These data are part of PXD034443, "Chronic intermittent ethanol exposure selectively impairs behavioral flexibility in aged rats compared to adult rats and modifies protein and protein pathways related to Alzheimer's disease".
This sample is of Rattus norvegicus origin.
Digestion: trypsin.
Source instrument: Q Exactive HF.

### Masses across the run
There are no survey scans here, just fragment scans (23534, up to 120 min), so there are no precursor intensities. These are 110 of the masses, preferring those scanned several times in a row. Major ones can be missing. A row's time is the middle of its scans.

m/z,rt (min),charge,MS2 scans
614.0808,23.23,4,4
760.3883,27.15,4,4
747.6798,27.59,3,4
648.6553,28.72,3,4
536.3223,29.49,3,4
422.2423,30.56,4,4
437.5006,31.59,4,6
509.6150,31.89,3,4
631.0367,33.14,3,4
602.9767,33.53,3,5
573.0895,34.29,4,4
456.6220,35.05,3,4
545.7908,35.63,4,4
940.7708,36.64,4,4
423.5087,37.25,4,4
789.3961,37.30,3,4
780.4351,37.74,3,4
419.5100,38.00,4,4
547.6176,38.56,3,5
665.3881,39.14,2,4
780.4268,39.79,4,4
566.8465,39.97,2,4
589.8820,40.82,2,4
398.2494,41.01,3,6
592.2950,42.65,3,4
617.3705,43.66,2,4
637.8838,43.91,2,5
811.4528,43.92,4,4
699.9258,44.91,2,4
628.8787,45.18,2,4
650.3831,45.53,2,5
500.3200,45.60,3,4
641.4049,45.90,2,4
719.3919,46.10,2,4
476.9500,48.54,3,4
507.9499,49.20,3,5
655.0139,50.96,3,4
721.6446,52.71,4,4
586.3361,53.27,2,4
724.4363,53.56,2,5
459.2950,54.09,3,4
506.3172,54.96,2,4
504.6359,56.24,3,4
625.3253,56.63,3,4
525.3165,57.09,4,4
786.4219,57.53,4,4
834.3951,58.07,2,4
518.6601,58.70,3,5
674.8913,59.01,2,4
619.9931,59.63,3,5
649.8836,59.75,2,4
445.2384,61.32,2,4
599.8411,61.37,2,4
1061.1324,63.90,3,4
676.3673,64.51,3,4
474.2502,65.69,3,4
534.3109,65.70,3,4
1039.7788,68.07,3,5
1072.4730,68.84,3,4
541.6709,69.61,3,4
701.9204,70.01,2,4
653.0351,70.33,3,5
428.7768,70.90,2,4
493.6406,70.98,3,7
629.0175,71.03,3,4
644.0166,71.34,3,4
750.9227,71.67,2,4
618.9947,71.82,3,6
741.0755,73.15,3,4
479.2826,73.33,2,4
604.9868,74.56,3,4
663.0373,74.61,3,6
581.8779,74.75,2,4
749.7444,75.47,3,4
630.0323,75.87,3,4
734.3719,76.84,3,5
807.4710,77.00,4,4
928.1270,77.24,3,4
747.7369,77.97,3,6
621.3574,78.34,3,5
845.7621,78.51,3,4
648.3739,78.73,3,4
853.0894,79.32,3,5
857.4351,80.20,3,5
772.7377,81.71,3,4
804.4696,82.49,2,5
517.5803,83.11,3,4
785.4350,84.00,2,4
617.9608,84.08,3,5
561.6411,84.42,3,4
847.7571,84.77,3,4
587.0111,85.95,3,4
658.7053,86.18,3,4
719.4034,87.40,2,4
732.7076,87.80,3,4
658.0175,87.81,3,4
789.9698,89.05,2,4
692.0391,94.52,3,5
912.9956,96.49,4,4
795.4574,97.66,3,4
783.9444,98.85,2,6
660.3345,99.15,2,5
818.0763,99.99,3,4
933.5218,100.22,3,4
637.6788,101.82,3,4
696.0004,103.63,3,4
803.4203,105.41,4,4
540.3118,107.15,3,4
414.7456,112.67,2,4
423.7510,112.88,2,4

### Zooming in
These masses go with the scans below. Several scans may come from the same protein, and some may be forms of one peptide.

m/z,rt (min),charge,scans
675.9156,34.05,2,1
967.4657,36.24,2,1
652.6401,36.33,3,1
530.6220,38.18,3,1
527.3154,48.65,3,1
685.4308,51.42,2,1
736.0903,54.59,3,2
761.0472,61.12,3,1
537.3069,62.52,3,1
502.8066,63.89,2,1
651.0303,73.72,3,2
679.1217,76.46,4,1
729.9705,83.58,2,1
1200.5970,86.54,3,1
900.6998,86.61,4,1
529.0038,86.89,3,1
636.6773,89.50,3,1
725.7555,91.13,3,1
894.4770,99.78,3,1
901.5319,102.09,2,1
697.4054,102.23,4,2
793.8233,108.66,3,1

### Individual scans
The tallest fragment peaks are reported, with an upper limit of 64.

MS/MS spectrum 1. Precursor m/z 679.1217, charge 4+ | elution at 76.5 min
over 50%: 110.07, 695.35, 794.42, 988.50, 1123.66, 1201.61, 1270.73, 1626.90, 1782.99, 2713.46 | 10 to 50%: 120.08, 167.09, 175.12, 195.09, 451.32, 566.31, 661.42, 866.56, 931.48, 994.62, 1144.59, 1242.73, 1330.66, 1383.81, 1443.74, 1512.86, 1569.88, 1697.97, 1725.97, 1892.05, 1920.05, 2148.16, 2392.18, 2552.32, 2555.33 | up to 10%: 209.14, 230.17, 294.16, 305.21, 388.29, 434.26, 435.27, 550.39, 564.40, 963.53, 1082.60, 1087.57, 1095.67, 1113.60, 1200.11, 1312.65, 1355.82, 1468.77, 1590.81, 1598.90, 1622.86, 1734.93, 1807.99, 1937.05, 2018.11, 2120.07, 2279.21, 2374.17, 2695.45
Ranked matches:
1) (tmtpro)-EK(tmtpro)QEFLEGGVGHVEMLFR, probability 0.99
Assignments: 110.07 is immonium H, 120.08 is immonium F, 167.09 is int(GH-CO), 175.12 is y1, 195.09 is int(GH), 294.16 is int(VGH), 305.21 is intact tag, 434.26 is b1, 435.27 is y3, 566.31 is y4, 695.35 is y5, 794.42 is y6, 866.56 is b2, 931.48 is y7, 988.50 is y8, 994.62 is b3, 1087.57 is y9, 1095.67 is a4, 1123.66 is b4, 1144.59 is y10, 1201.61 is y11, 1242.73 is a5, 1270.73 is b5, 1312.65 is y12-H2O, 1330.66 is y12, 1355.82 is a6, 1383.81 is b6, 1443.74 is y13, 1512.86 is b7, 1569.88 is b8, 1590.81 is y14, 1598.90 is a9, 1626.90 is b9, 1697.97 is a10, 1725.97 is b10, 1782.99 is b11, 1892.05 is a12, 1920.05 is b12, 2148.16 is b14, 2279.21 is b15, 2713.46 is p

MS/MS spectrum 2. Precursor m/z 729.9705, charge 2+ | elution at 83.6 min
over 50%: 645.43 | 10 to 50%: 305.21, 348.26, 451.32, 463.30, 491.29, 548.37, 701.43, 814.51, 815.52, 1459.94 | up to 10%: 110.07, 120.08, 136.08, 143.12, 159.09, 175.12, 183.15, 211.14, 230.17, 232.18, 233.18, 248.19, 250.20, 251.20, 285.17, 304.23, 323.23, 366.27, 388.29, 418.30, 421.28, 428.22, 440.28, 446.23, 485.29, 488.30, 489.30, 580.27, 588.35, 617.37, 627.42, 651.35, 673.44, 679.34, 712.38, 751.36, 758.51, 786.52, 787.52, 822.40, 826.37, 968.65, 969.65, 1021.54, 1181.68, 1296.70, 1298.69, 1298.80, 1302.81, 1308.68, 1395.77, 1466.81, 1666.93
Ranked matches:
1) (tmtpro)-WPLLPPK(tmtpro), probability 0.99
Assignments: 159.09 is immonium W, 183.15 is int(PL-CO), 211.14 is int(PL), 305.21 is intact tag, 421.28 is int(PLLP), 451.32 is y1, 463.30 is a1, 491.29 is b1, 548.37 is y2, 588.35 is b2, 627.42 is y3-H2O, 645.43 is y3, 673.44 is a3, 701.43 is b3, 758.51 is y4, 786.52 is a4, 814.51 is b4, 968.65 is y6

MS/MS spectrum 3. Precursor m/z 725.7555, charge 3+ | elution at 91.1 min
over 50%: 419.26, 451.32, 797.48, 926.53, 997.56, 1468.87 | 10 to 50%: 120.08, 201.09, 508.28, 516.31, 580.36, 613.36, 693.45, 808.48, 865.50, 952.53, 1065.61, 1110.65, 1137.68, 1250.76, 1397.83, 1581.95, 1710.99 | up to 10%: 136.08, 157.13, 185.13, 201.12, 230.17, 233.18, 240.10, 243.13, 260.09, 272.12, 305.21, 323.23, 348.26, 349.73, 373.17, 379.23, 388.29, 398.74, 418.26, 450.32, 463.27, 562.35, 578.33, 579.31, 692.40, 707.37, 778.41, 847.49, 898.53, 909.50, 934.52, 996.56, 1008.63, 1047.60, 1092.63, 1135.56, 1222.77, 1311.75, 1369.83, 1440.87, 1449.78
Ranked matches:
1) (tmtpro)-NPPLAEALLSGDLEK(tmtpro), probability 0.99
Assignments: 157.13 is int(LA-CO), 185.13 is int(LA), 201.09 is int(AE), 201.12 is int(LS), 243.13 is int(LE), 260.09 is int(SGD), 272.12 is int(AEA), 305.21 is intact tag, 373.17 is int(LSGD), 379.23 is int(PPLA), 419.26 is b1, 451.32 is y1, 508.28 is int(PPLAE), 516.31 is b2, 562.35 is y2-H2O, 579.31 is int(PPLAEA), 580.36 is y2, 613.36 is b3, 693.45 is y3, 797.48 is b5, 808.48 is y4, 847.49 is y5-H2O, 865.50 is y5, 898.53 is a6, 909.50 is b6-NH3, 926.53 is b6, 934.52 is y6-H2O, 952.53 is y6, 997.56 is b7, 1047.60 is y7-H2O, 1065.61 is y7, 1092.63 is b8-H2O, 1110.65 is b8

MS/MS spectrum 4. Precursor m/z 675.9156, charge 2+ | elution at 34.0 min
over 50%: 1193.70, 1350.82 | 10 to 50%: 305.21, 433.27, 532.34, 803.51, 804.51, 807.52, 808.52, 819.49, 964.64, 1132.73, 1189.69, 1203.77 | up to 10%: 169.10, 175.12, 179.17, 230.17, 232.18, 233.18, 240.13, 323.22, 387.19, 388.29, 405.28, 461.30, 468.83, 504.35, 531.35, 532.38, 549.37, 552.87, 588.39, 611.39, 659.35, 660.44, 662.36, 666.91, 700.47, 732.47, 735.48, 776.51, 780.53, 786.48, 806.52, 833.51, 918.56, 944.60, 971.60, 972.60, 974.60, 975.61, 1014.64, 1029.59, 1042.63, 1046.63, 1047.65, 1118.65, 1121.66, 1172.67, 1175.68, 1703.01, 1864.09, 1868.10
Ranked matches:
1) (tmtpro)-QVK(tmtpro)PAAE, probability 0.99
Assignments: 240.13 is int(PAA), 305.21 is intact tag, 387.19 is y4, 405.28 is a1, 433.27 is b1, 504.35 is a2, 531.35 is b4 2+, 532.34 is b2, 666.91 is p-H2O 2+, 700.47 is int(VK(tmtpro)PA), 819.49 is y5, 918.56 is y6, 964.64 is b3, 1132.73 is b5, 1203.77 is b6, 1350.82 is p

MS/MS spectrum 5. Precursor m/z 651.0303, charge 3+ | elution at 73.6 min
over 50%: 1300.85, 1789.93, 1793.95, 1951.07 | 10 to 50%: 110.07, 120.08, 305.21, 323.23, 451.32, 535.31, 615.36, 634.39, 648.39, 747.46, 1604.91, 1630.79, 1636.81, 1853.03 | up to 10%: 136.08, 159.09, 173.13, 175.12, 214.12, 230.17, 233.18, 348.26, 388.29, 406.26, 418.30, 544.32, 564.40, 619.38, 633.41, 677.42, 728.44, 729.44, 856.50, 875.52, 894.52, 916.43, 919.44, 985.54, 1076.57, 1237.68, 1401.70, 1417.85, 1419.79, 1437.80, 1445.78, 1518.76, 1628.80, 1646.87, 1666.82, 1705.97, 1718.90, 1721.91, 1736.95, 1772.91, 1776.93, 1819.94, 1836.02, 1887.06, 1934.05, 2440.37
Ranked matches:
1) (tmtpro)-TLQLDNNFEVK(tmtpro), carrying a sodium ion in place of a proton (+21.982 Da) at an undetermined site, probability 0.25
Assignments: 120.08 is immonium F, 305.21 is intact tag, 406.26 is b1, 451.32 is y1, 875.52 is b5, 1076.57 is y6, 1401.70 is b9, 1951.07 is p

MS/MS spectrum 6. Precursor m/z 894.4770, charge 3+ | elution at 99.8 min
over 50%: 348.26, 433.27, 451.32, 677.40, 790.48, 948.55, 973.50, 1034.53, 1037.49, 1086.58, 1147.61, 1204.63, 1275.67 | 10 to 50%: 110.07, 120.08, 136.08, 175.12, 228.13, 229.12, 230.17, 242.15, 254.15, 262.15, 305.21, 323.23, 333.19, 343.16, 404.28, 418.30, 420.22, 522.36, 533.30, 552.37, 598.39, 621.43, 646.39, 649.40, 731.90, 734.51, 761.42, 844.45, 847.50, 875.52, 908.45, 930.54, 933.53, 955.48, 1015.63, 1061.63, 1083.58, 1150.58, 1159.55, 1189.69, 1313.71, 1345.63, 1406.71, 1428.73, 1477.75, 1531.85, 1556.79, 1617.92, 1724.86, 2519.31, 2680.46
Ranked matches:
1) (tmtpro)-QPFLGTLQDNLIEM(ox)DILSASR, probability 0.99
Assignments: 120.08 is immonium F, 175.12 is y1, 228.13 is int(NL), 229.12 is int(DI), 242.15 is int(LQ), 262.15 is y2, 305.21 is intact tag, 333.19 is y3, 343.16 is int(DNL), 420.22 is y4, 433.27 is b1, 533.30 is y5, 646.39 is y6, 649.40 is a3, 677.40 is b3, 761.42 is y7, 790.48 is b4, 844.45 is y8-CH4SO, 847.50 is b5, 908.45 is y8, 930.54 is b6-H2O, 948.55 is b6, 973.50 is y9-CH4SO, 1037.49 is y9, 1061.63 is b7, 1086.58 is y10-CH4SO, 1150.58 is y10, 1189.69 is b8, 1313.71 is y12-CH4SO, 1428.73 is y13-CH4SO, 1531.85 is b11, 1556.79 is y14-CH4SO

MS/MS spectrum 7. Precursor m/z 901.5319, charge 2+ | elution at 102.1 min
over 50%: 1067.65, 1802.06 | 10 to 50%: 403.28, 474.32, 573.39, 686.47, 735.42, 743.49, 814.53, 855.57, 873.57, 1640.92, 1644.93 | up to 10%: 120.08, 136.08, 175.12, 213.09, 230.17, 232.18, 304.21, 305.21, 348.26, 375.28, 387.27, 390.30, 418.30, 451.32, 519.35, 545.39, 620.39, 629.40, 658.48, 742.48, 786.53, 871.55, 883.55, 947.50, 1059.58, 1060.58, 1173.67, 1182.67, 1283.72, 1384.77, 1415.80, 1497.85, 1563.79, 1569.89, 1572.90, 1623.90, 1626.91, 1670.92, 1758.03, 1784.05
Ranked matches:
1) (tmtpro)-LTTDPDLILEVLR, probability 0.99
Assignments: 175.12 is y1, 305.21 is intact tag, 387.27 is y3, 390.30 is a1, 418.30 is b1, 519.35 is b2, 620.39 is b3, 629.40 is y5, 735.42 is b4, 742.48 is y6, 855.57 is y7, 947.50 is b6, 1060.58 is b7, 1067.65 is y9, 1173.67 is b8, 1182.67 is y10, 1283.72 is y11, 1384.77 is y12, 1415.80 is b10, 1802.06 is p

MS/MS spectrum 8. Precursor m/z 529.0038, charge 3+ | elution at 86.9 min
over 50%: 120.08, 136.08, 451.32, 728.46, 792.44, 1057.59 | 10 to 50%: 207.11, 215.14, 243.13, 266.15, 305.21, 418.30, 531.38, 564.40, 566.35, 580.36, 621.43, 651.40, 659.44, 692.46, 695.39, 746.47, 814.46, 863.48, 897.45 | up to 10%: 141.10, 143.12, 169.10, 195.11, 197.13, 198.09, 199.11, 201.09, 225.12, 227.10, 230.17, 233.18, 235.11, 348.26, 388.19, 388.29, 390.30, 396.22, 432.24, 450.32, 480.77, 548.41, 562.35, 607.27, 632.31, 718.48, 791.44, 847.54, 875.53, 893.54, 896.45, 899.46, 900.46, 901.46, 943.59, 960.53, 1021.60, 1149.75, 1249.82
Ranked matches:
1) (tmtpro)-LLQSFAGLK(tmtpro), probability 0.99
Assignments: 120.08 is immonium F, 207.11 is int(SF-CO), 235.11 is int(SF), 305.21 is intact tag, 390.30 is a1, 418.30 is b1, 451.32 is y1, 531.38 is b2, 564.40 is y2, 621.43 is y3, 659.44 is b3, 692.46 is y4, 718.48 is a4, 728.46 is b4-H2O, 746.47 is b4, 875.53 is b5-H2O, 893.54 is b5, 1021.60 is b7

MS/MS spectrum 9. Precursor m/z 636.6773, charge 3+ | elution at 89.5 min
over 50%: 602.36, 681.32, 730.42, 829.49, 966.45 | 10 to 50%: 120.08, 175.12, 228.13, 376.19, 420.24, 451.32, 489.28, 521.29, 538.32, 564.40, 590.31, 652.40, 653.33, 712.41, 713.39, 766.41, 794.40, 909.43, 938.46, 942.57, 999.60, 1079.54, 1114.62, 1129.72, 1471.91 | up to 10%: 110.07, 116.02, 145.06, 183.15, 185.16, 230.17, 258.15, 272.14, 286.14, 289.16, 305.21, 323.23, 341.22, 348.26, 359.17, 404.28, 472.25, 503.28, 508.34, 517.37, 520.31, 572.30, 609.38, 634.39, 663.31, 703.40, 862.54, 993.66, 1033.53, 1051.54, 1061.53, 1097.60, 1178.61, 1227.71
Ranked matches:
1) (tmtpro)-DTC(cam)LN(deam)GLVQLLSNR, probability 0.99
Assignments: 175.12 is y1, 228.13 is int(VQ), 272.14 is y2-NH3, 286.14 is int(LN(deam)G), 289.16 is y2, 305.21 is intact tag, 341.22 is int(LVQ), 359.17 is y3-NH3, 376.19 is y3, 420.24 is b1, 472.25 is y4-NH3, 489.28 is y4, 503.28 is b2-H2O, 521.29 is b2, 602.36 is y5, 653.33 is a3, 663.31 is b3-H2O, 681.32 is b3, 712.41 is y6-H2O, 713.39 is y6-NH3, 730.42 is y6, 766.41 is a4, 794.40 is b4, 829.49 is y7, 909.43 is b5, 938.46 is a6, 942.57 is y8, 966.45 is b6, 999.60 is y9, 1051.54 is a7, 1061.53 is b7-H2O, 1079.54 is b7, 1097.60 is y10-NH3, 1114.62 is y10, 1178.61 is b8, 1227.71 is y11

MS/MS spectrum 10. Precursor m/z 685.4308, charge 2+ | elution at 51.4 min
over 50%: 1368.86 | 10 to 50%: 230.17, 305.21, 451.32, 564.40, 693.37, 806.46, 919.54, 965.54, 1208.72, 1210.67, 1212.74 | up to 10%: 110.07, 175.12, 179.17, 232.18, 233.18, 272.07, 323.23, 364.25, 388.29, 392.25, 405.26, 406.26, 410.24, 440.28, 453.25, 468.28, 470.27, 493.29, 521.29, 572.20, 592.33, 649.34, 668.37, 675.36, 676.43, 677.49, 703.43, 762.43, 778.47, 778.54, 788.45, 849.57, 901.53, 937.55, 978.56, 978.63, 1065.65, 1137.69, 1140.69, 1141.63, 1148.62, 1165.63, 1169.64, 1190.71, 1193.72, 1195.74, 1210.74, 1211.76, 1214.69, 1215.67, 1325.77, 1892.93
Ranked matches:
1) (tmtpro)-SEATLIK(tmtpro), probability 0.99
Assignments: 305.21 is intact tag, 364.25 is a1, 392.25 is b1, 451.32 is y1, 493.29 is a2, 521.29 is b2, 564.40 is y2, 592.33 is b3, 675.36 is b4-H2O, 676.43 is p-H2O 2+, 677.49 is y3, 693.37 is b4, 778.47 is a5, 778.54 is y4, 788.45 is b5-H2O, 806.46 is b5, 849.57 is y5, 901.53 is b6-H2O, 919.54 is b6
Likely co-fragmented peptide: (tmtpro)-TPSLPTPPTR (2+, m/z 685.90): 175.12 is y1, 470.27 is y4, 668.37 is y6, 703.43 is b4, 965.54 is y9

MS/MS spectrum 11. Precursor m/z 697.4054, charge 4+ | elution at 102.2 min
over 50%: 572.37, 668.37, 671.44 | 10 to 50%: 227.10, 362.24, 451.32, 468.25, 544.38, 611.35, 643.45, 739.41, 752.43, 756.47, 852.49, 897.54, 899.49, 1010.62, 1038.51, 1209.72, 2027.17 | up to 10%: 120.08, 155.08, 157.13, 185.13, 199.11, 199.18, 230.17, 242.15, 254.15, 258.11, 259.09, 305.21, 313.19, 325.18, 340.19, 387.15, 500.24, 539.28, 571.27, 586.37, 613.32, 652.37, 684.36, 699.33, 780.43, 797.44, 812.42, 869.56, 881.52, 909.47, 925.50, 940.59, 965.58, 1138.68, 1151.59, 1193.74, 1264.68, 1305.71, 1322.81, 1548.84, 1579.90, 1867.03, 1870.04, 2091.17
Ranked matches:
1) (tmtpro)-GPIVPEIQALQEEIIIAGC(cam)K(tmtpro), probability 0.99
Assignments: 157.13 is int(AL-CO), 185.13 is int(AL), 199.11 is int(PE-CO), 227.10 is int(PE), 242.15 is int(IQ), 258.11 is int(QE), 259.09 is int(EE), 305.21 is intact tag, 313.19 is int(IQA), 340.19 is int(PEI), 362.24 is b1, 387.15 is int(QEE), 451.32 is y1, 468.25 is int(PEIQ), 500.24 is int(LQEE), 539.28 is int(PEIQA), 544.38 is a3, 572.37 is b3, 611.35 is y2, 643.45 is a4, 652.37 is int(PEIQAL), 668.37 is y3, 671.44 is b4, 739.41 is y4, 852.49 is y5, 897.54 is b6, 965.58 is y6, 1010.62 is b7, 1138.68 is b8, 1209.72 is b9, 1322.81 is b10, 1579.90 is b12

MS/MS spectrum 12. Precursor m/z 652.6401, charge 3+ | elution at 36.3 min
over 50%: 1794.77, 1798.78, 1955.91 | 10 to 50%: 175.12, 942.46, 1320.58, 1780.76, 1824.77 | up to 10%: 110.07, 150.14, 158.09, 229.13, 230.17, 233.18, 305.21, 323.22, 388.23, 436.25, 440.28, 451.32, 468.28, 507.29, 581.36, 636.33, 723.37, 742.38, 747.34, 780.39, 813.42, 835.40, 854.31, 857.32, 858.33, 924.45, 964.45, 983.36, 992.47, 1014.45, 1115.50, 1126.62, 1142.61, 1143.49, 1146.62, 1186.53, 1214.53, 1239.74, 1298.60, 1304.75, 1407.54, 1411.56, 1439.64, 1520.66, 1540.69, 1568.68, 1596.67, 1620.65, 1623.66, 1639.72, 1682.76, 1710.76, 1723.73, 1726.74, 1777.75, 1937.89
Ranked matches:
1) (tmtpro)-MAESGPDEAPAGEAAAR plus a sodium ion in place of a proton (+21.982 Da), site not determined, probability 0.90
Assignments: 158.09 is y1-NH3, 175.12 is y1, 229.13 is y2-NH3, 305.21 is intact tag, 388.23 is y4, 436.25 is b1, 507.29 is b2, 636.33 is b3, 723.37 is b4, 742.38 is y8, 780.39 is b5, 813.42 is y9, 924.45 is y10-H2O, 942.46 is y10, 1014.45 is b7, 1115.50 is a8, 1143.49 is b8, 1186.53 is a9, 1214.53 is b9, 1320.58 is y14, 1439.64 is b12, 1520.66 is y16, 1540.69 is a13, 1568.68 is b13, 1639.72 is b14, 1682.76 is a15, 1710.76 is b15, 1955.91 is p

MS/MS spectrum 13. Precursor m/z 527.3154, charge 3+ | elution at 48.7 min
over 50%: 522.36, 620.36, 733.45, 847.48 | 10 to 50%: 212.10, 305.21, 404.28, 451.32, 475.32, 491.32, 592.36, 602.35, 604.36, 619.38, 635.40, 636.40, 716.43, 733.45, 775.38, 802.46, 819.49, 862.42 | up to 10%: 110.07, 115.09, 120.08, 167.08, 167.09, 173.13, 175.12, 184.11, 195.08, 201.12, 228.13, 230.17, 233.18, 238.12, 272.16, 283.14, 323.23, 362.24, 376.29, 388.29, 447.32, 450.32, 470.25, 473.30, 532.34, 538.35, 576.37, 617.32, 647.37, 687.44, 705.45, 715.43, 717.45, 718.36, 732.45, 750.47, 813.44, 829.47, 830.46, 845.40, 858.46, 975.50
Ranked matches:
1) (tmtpro)-VSELNPNAK(tmtpro), probability 0.99
Assignments: 184.11 is int(NP-CO), 212.10 is int(NP), 228.13 is int(LN), 283.14 is int(PNA), 305.21 is intact tag, 376.29 is a1, 404.28 is b1, 451.32 is y1, 473.30 is b2-H2O, 491.32 is b2, 522.36 is y2, 592.36 is a3, 602.35 is b3-H2O, 619.38 is y3-NH3, 620.36 is b3, 636.40 is y3, 705.45 is a4, 715.43 is b4-H2O, 716.43 is y4-NH3, 733.45 is b4, 733.45 is y4, 819.49 is a5, 829.47 is b5-H2O, 830.46 is b5-NH3, 847.48 is b5

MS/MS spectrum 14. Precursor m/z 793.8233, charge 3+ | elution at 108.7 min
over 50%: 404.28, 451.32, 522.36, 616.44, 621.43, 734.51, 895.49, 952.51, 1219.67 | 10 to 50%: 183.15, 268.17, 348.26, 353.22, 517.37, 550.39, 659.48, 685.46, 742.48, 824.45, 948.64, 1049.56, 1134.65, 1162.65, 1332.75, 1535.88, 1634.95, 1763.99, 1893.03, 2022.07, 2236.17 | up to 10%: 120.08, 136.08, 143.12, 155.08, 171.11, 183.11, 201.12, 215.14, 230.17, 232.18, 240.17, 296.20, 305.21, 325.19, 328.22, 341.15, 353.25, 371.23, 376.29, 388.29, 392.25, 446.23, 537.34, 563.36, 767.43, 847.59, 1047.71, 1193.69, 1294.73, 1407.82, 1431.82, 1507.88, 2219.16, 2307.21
Ranked matches:
1) (tmtpro)-VLVC(triox)GAGPIGIVTLLVAK(tmtpro), probability 0.90
Assignments: 143.12 is int(IG-CO), 155.08 is int(GP), 171.11 is int(IG), 183.11 is int(VT-H2O), 201.12 is int(VT), 215.14 is int(TL), 268.17 is int(GPI), 305.21 is intact tag, 325.19 is int(GPIG), 328.22 is int(TLL), 371.23 is int(GIVT), 376.29 is a1, 404.28 is b1, 451.32 is y1, 517.37 is b2, 522.36 is y2, 616.44 is b3, 621.43 is y3, 734.51 is y4, 767.43 is b4, 824.45 is b5, 847.59 is y5, 895.49 is b6, 948.64 is y6, 952.51 is b7, 1047.71 is y7, 1049.56 is b8, 1134.65 is a9, 1162.65 is b9, 1219.67 is b10, 1332.75 is b11, 1431.82 is b12

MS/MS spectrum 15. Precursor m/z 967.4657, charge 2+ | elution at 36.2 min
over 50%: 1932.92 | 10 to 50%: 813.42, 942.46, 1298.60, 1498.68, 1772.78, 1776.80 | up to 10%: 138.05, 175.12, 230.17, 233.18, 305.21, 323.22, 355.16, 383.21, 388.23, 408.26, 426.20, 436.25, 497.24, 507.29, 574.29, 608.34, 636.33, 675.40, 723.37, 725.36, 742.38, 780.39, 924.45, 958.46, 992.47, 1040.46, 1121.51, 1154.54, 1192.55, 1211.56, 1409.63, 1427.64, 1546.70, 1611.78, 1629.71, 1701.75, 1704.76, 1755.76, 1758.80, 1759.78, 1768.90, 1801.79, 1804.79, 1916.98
Against scan 12, the neutral mass is about 21.98 Da lighter. The peaks in common include that scan's b3, b4, b5, y1, y4, y8, y9 and y10. Shifted by that mass: scan 12's b7 to 992.47, b8 to 1121.51, b9 to 1192.55, b13 to 1546.70, y14 to 1298.60.
Ranked matches:
1) (tmtpro)-MAESGPDEAPAGEAAAR, probability 0.99
Assignments: 175.12 is y1, 305.21 is intact tag, 355.16 is int(PAGE), 388.23 is y4, 408.26 is a1, 426.20 is int(PAGEA), 436.25 is b1, 497.24 is int(PAGEAA), 507.29 is b2, 574.29 is y6, 608.34 is a3, 636.33 is b3, 723.37 is b4, 725.36 is y8-NH3, 742.38 is y8, 780.39 is b5, 813.42 is y9, 924.45 is y10-H2O, 942.46 is y10, 958.46 is p-H2O 2+, 992.47 is b7, 1040.46 is y11-NH3, 1121.51 is b8, 1154.54 is y12, 1192.55 is b9, 1211.56 is y13, 1298.60 is y14, 1409.63 is y15-H2O, 1427.64 is y15, 1498.68 is y16, 1546.70 is b13

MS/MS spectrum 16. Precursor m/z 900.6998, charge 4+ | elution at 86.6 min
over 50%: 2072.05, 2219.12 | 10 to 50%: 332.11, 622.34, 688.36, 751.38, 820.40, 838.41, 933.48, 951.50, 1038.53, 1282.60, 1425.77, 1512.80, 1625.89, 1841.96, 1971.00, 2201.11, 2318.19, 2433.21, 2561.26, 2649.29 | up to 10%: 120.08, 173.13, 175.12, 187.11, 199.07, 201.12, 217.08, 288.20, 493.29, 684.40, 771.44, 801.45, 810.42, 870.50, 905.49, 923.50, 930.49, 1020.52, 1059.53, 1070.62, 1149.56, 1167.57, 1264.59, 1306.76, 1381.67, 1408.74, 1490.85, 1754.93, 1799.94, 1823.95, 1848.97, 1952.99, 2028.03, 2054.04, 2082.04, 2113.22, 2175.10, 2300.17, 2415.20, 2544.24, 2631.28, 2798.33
Ranked matches:
1) (tmtpro)-STEESLSEDVFTESELSPIREELPSSELR, probability 0.99
Assignments: 120.08 is immonium F, 173.13 is int(SL-CO), 175.12 is y1, 199.07 is int(ES-H2O), 201.12 is int(SL), 217.08 is int(ES), 288.20 is y2, 332.11 is int(SED), 493.29 is b2, 622.34 is b3, 688.36 is y6, 751.38 is b4, 801.45 is y7, 810.42 is a5, 820.40 is b5-H2O, 838.41 is b5, 923.50 is a6, 930.49 is y8, 933.48 is b6-H2O, 951.50 is b6, 1020.52 is b7-H2O, 1038.53 is b7, 1059.53 is y9, 1149.56 is b8-H2O, 1167.57 is b8, 1264.59 is b9-H2O, 1282.60 is b9, 1381.67 is b10, 1408.74 is y12-NH3, 1425.77 is y12, 1512.80 is y13, 1625.89 is y14, 1754.93 is y15, 1823.95 is y16-H2O, 1841.96 is y16, 1952.99 is y17-H2O, 1971.00 is y17, 2054.04 is y18-H2O, 2072.05 is y18, 2201.11 is y19-H2O, 2219.12 is y19, 2300.17 is y20-H2O, 2318.19 is y20, 2415.20 is y21-H2O, 2433.21 is y21, 2544.24 is y22-H2O, 2631.28 is y23-H2O, 2649.29 is y23

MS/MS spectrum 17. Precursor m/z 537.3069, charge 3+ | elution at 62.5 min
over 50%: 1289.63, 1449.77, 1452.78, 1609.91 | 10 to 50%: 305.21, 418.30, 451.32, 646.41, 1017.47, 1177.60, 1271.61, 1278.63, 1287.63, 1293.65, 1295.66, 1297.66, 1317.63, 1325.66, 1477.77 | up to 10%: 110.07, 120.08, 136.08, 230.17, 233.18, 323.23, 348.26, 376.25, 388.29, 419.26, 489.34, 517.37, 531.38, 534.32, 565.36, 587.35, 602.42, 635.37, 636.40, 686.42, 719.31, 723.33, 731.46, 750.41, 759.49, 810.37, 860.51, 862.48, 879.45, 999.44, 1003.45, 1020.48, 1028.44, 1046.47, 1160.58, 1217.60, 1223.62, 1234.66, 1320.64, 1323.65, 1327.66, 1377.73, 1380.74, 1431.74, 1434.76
Ranked matches: unidentified

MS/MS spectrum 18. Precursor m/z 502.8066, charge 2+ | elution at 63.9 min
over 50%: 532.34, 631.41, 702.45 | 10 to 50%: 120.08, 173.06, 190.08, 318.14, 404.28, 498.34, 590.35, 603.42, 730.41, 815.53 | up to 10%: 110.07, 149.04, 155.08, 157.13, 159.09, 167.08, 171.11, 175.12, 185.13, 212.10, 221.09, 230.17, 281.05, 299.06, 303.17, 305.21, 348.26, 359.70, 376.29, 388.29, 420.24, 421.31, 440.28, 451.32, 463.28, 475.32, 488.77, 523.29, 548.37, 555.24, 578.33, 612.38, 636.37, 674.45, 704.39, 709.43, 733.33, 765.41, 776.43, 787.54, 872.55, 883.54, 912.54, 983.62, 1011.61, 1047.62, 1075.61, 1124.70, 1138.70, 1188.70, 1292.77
Ranked matches:
1) (tmtpro)-VQVALGN, probability 0.98
Assignments: 157.13 is int(AL-CO), 171.11 is int(VA), 173.06 is y2-NH3, 185.13 is int(AL), 190.08 is y2, 303.17 is y3, 305.21 is intact tag, 376.29 is a1, 404.28 is b1, 532.34 is b2, 603.42 is a3, 631.41 is b3, 674.45 is a4, 702.45 is b4, 787.54 is a5, 815.53 is b5, 872.55 is b6

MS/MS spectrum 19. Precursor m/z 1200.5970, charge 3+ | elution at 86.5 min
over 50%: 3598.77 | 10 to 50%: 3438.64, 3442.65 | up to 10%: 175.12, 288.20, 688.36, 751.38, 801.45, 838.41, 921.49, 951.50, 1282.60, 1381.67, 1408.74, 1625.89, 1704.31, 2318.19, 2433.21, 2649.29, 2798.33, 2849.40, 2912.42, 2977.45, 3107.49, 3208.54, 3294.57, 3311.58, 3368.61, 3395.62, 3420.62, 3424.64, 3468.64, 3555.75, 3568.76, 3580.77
The same neutral mass as scan 16, at another charge and at about the same time. Recurring here: scan 16's y1, y2, y6, y7, y14, y20, y21 and y23.
Ranked matches:
1) (tmtpro)-STEESLSEDVFTESELSPIREELPSSELR, probability 0.99
Assignments: 175.12 is y1, 288.20 is y2, 688.36 is y6, 751.38 is b4, 801.45 is y7, 838.41 is b5, 921.49 is y16 2+, 951.50 is b6, 1282.60 is b9, 1381.67 is b10, 1408.74 is y12-NH3, 1625.89 is y14, 2318.19 is y20, 2433.21 is y21, 2649.29 is y23, 2849.40 is y25, 2912.42 is b23, 3107.49 is y27, 3208.54 is y28, 3294.57 is b27-H2O

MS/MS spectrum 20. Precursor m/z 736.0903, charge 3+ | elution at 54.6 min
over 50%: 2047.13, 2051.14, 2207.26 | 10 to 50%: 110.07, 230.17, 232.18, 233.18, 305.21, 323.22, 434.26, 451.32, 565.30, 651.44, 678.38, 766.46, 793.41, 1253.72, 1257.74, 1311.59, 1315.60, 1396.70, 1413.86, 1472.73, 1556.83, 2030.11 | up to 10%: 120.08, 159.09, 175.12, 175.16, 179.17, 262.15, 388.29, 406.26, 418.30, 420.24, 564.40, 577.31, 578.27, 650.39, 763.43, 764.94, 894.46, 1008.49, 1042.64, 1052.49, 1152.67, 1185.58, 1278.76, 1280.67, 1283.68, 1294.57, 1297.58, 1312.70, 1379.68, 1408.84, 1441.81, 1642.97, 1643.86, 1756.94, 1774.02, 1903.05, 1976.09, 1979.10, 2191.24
Ranked matches:
1) (tmtpro)-EMLDTNK(tmtpro)DSLK(tmtpro), probability 0.99
Assignments: 305.21 is intact tag, 406.26 is a1, 434.26 is b1, 451.32 is y1, 564.40 is y2, 565.30 is b2, 650.39 is a3, 651.44 is y3, 678.38 is b3, 763.43 is int(DTNK(tmtpro)), 764.94 is y8 2+, 766.46 is y4, 793.41 is b4, 894.46 is b5, 1413.86 is y7

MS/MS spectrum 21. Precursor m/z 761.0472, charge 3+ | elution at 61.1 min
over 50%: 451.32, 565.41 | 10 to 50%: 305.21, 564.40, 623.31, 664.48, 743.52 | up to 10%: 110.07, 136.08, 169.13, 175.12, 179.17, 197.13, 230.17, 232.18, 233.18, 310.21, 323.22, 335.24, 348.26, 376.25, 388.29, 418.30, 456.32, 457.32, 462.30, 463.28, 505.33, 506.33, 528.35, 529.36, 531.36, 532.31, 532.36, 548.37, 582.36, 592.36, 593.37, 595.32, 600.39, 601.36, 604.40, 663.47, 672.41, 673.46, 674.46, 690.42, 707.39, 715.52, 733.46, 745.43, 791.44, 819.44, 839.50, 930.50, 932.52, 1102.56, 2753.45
Ranked matches:
1) (tmtpro)-ASC(cam)PVLC(cam)SGN(deam)GQYMK(tmtpro), probability 0.95
Assignments: 136.08 is immonium Y, 305.21 is intact tag, 310.21 is int(PVL), 348.26 is a1, 376.25 is b1, 451.32 is y1, 463.28 is b2, 582.36 is y2, 595.32 is a3, 623.31 is b3, 745.43 is y3, 791.44 is a5, 819.44 is b5, 930.50 is y5, 932.52 is b6, 1102.56 is y7

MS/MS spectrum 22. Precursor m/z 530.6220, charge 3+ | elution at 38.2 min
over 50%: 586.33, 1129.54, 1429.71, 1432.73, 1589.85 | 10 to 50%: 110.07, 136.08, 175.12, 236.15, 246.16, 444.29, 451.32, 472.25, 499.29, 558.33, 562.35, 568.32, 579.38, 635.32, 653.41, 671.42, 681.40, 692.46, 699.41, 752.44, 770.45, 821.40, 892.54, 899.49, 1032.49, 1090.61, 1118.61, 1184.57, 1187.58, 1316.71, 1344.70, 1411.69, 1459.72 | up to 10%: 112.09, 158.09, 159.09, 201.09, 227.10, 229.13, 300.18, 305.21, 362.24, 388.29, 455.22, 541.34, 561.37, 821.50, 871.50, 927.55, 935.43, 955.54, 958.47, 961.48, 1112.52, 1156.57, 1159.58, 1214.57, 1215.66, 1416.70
Ranked matches:
1) (tmtpro)-RPPNWYPEAR, probability 0.99
Assignments: 112.09 is immonium R-NH3, 136.08 is immonium Y, 158.09 is y1-NH3, 159.09 is immonium W, 175.12 is y1, 229.13 is y2-NH3, 246.16 is y2, 305.21 is intact tag, 455.22 is y4-NH3, 472.25 is y4, 541.34 is b2-NH3, 635.32 is y5, 752.44 is b4-NH3, 821.40 is y6, 927.55 is a5, 935.43 is y7, 955.54 is b5, 1032.49 is y8, 1090.61 is a6, 1112.52 is y9-NH3, 1118.61 is b6, 1129.54 is y9, 1215.66 is b7, 1316.71 is a8, 1344.70 is b8, 1589.85 is p

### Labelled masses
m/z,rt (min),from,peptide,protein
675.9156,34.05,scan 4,(tmtpro)-QVK(tmtpro)PAAE,Dctn3l1
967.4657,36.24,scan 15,(tmtpro)-MAESGPDEAPAGEAAAR,Oxr1
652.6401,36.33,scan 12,(tmtpro)-MAESGPDEAPAGEAAAR with a sodium ion in place of a proton (+21.982 Da) (unlocalised),Oxr1
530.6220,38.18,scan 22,(tmtpro)-RPPNWYPEAR,Supv3l1
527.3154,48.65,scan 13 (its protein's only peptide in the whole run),(tmtpro)-VSELNPNAK(tmtpro),Larp4b (rests on one peptide)
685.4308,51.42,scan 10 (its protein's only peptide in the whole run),(tmtpro)-SEATLIK(tmtpro),Dab1 (rests on one peptide)
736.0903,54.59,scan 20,(tmtpro)-EMLDTNK(tmtpro)DSLK(tmtpro),Ap3b2
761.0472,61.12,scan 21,(tmtpro)-ASC(cam)PVLC(cam)SGN(deam)GQYMK(tmtpro),Tenm4
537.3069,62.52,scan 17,unassigned,-
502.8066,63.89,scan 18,(tmtpro)-VQVALGN,Dctn3l1
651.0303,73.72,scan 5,(tmtpro)-TLQLDNNFEVK(tmtpro) with a sodium ion in place of a proton (+21.982 Da) (unlocalised) (only a guess),"Prpf19, if the peptide is right"
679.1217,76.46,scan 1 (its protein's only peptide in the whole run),(tmtpro)-EK(tmtpro)QEFLEGGVGHVEMLFR,Wdr45b (rests on one peptide)
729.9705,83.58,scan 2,(tmtpro)-WPLLPPK(tmtpro),Supv3l1
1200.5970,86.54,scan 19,(tmtpro)-STEESLSEDVFTESELSPIREELPSSELR,Oxr1
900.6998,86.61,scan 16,(tmtpro)-STEESLSEDVFTESELSPIREELPSSELR,Oxr1
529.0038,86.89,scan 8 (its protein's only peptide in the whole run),(tmtpro)-LLQSFAGLK(tmtpro),Bbs9 (rests on one peptide)
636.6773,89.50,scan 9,(tmtpro)-DTC(cam)LN(deam)GLVQLLSNR,Ap3b2
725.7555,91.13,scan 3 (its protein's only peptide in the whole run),(tmtpro)-NPPLAEALLSGDLEK(tmtpro),Ddi2 (rests on one peptide)
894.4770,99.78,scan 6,(tmtpro)-QPFLGTLQDNLIEM(ox)DILSASR,Tenm4
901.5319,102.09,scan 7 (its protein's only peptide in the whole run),(tmtpro)-LTTDPDLILEVLR,Larp4 (rests on one peptide)
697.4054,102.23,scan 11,(tmtpro)-GPIVPEIQALQEEIIIAGC(cam)K(tmtpro),Tenm4
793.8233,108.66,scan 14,(tmtpro)-VLVC(triox)GAGPIGIVTLLVAK(tmtpro),Sord

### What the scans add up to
- Scans 2 and 22: 2 peptides of ATP-dependent RNA helicase SUPV3L1, mitochondrial (Supv3l1, Q5EBA1). These scans cover residues 187-196 and 614-620 of its 776 residues.
- Scans 4 and 18: 2 peptides of Dynactin 3-like 1 (Dctn3l1, A0ABK0LUS4). These scans cover residues 40-46 and 180-186 of its 186 residues.
- Scans 6, 11 and 21: 3 peptides of Teneurin transmembrane protein 4 (Tenm4, A0ABK0LJN5). These scans cover residues 350-370, 690-704 and 1134-1153 of its 2864 residues.
- Scans 9 and 20: 2 peptides of AP-3 complex subunit beta (Ap3b2, A0ABK0LB40). These scans cover residues 44-54 and 445-458 of its 1101 residues.
- Scans 12, 15, 16 and 19: 2 peptides of Oxidation resistance protein 1 (Oxr1, Q4V8B0). These scans cover residues 323-351 and 626-642 of its 839 residues.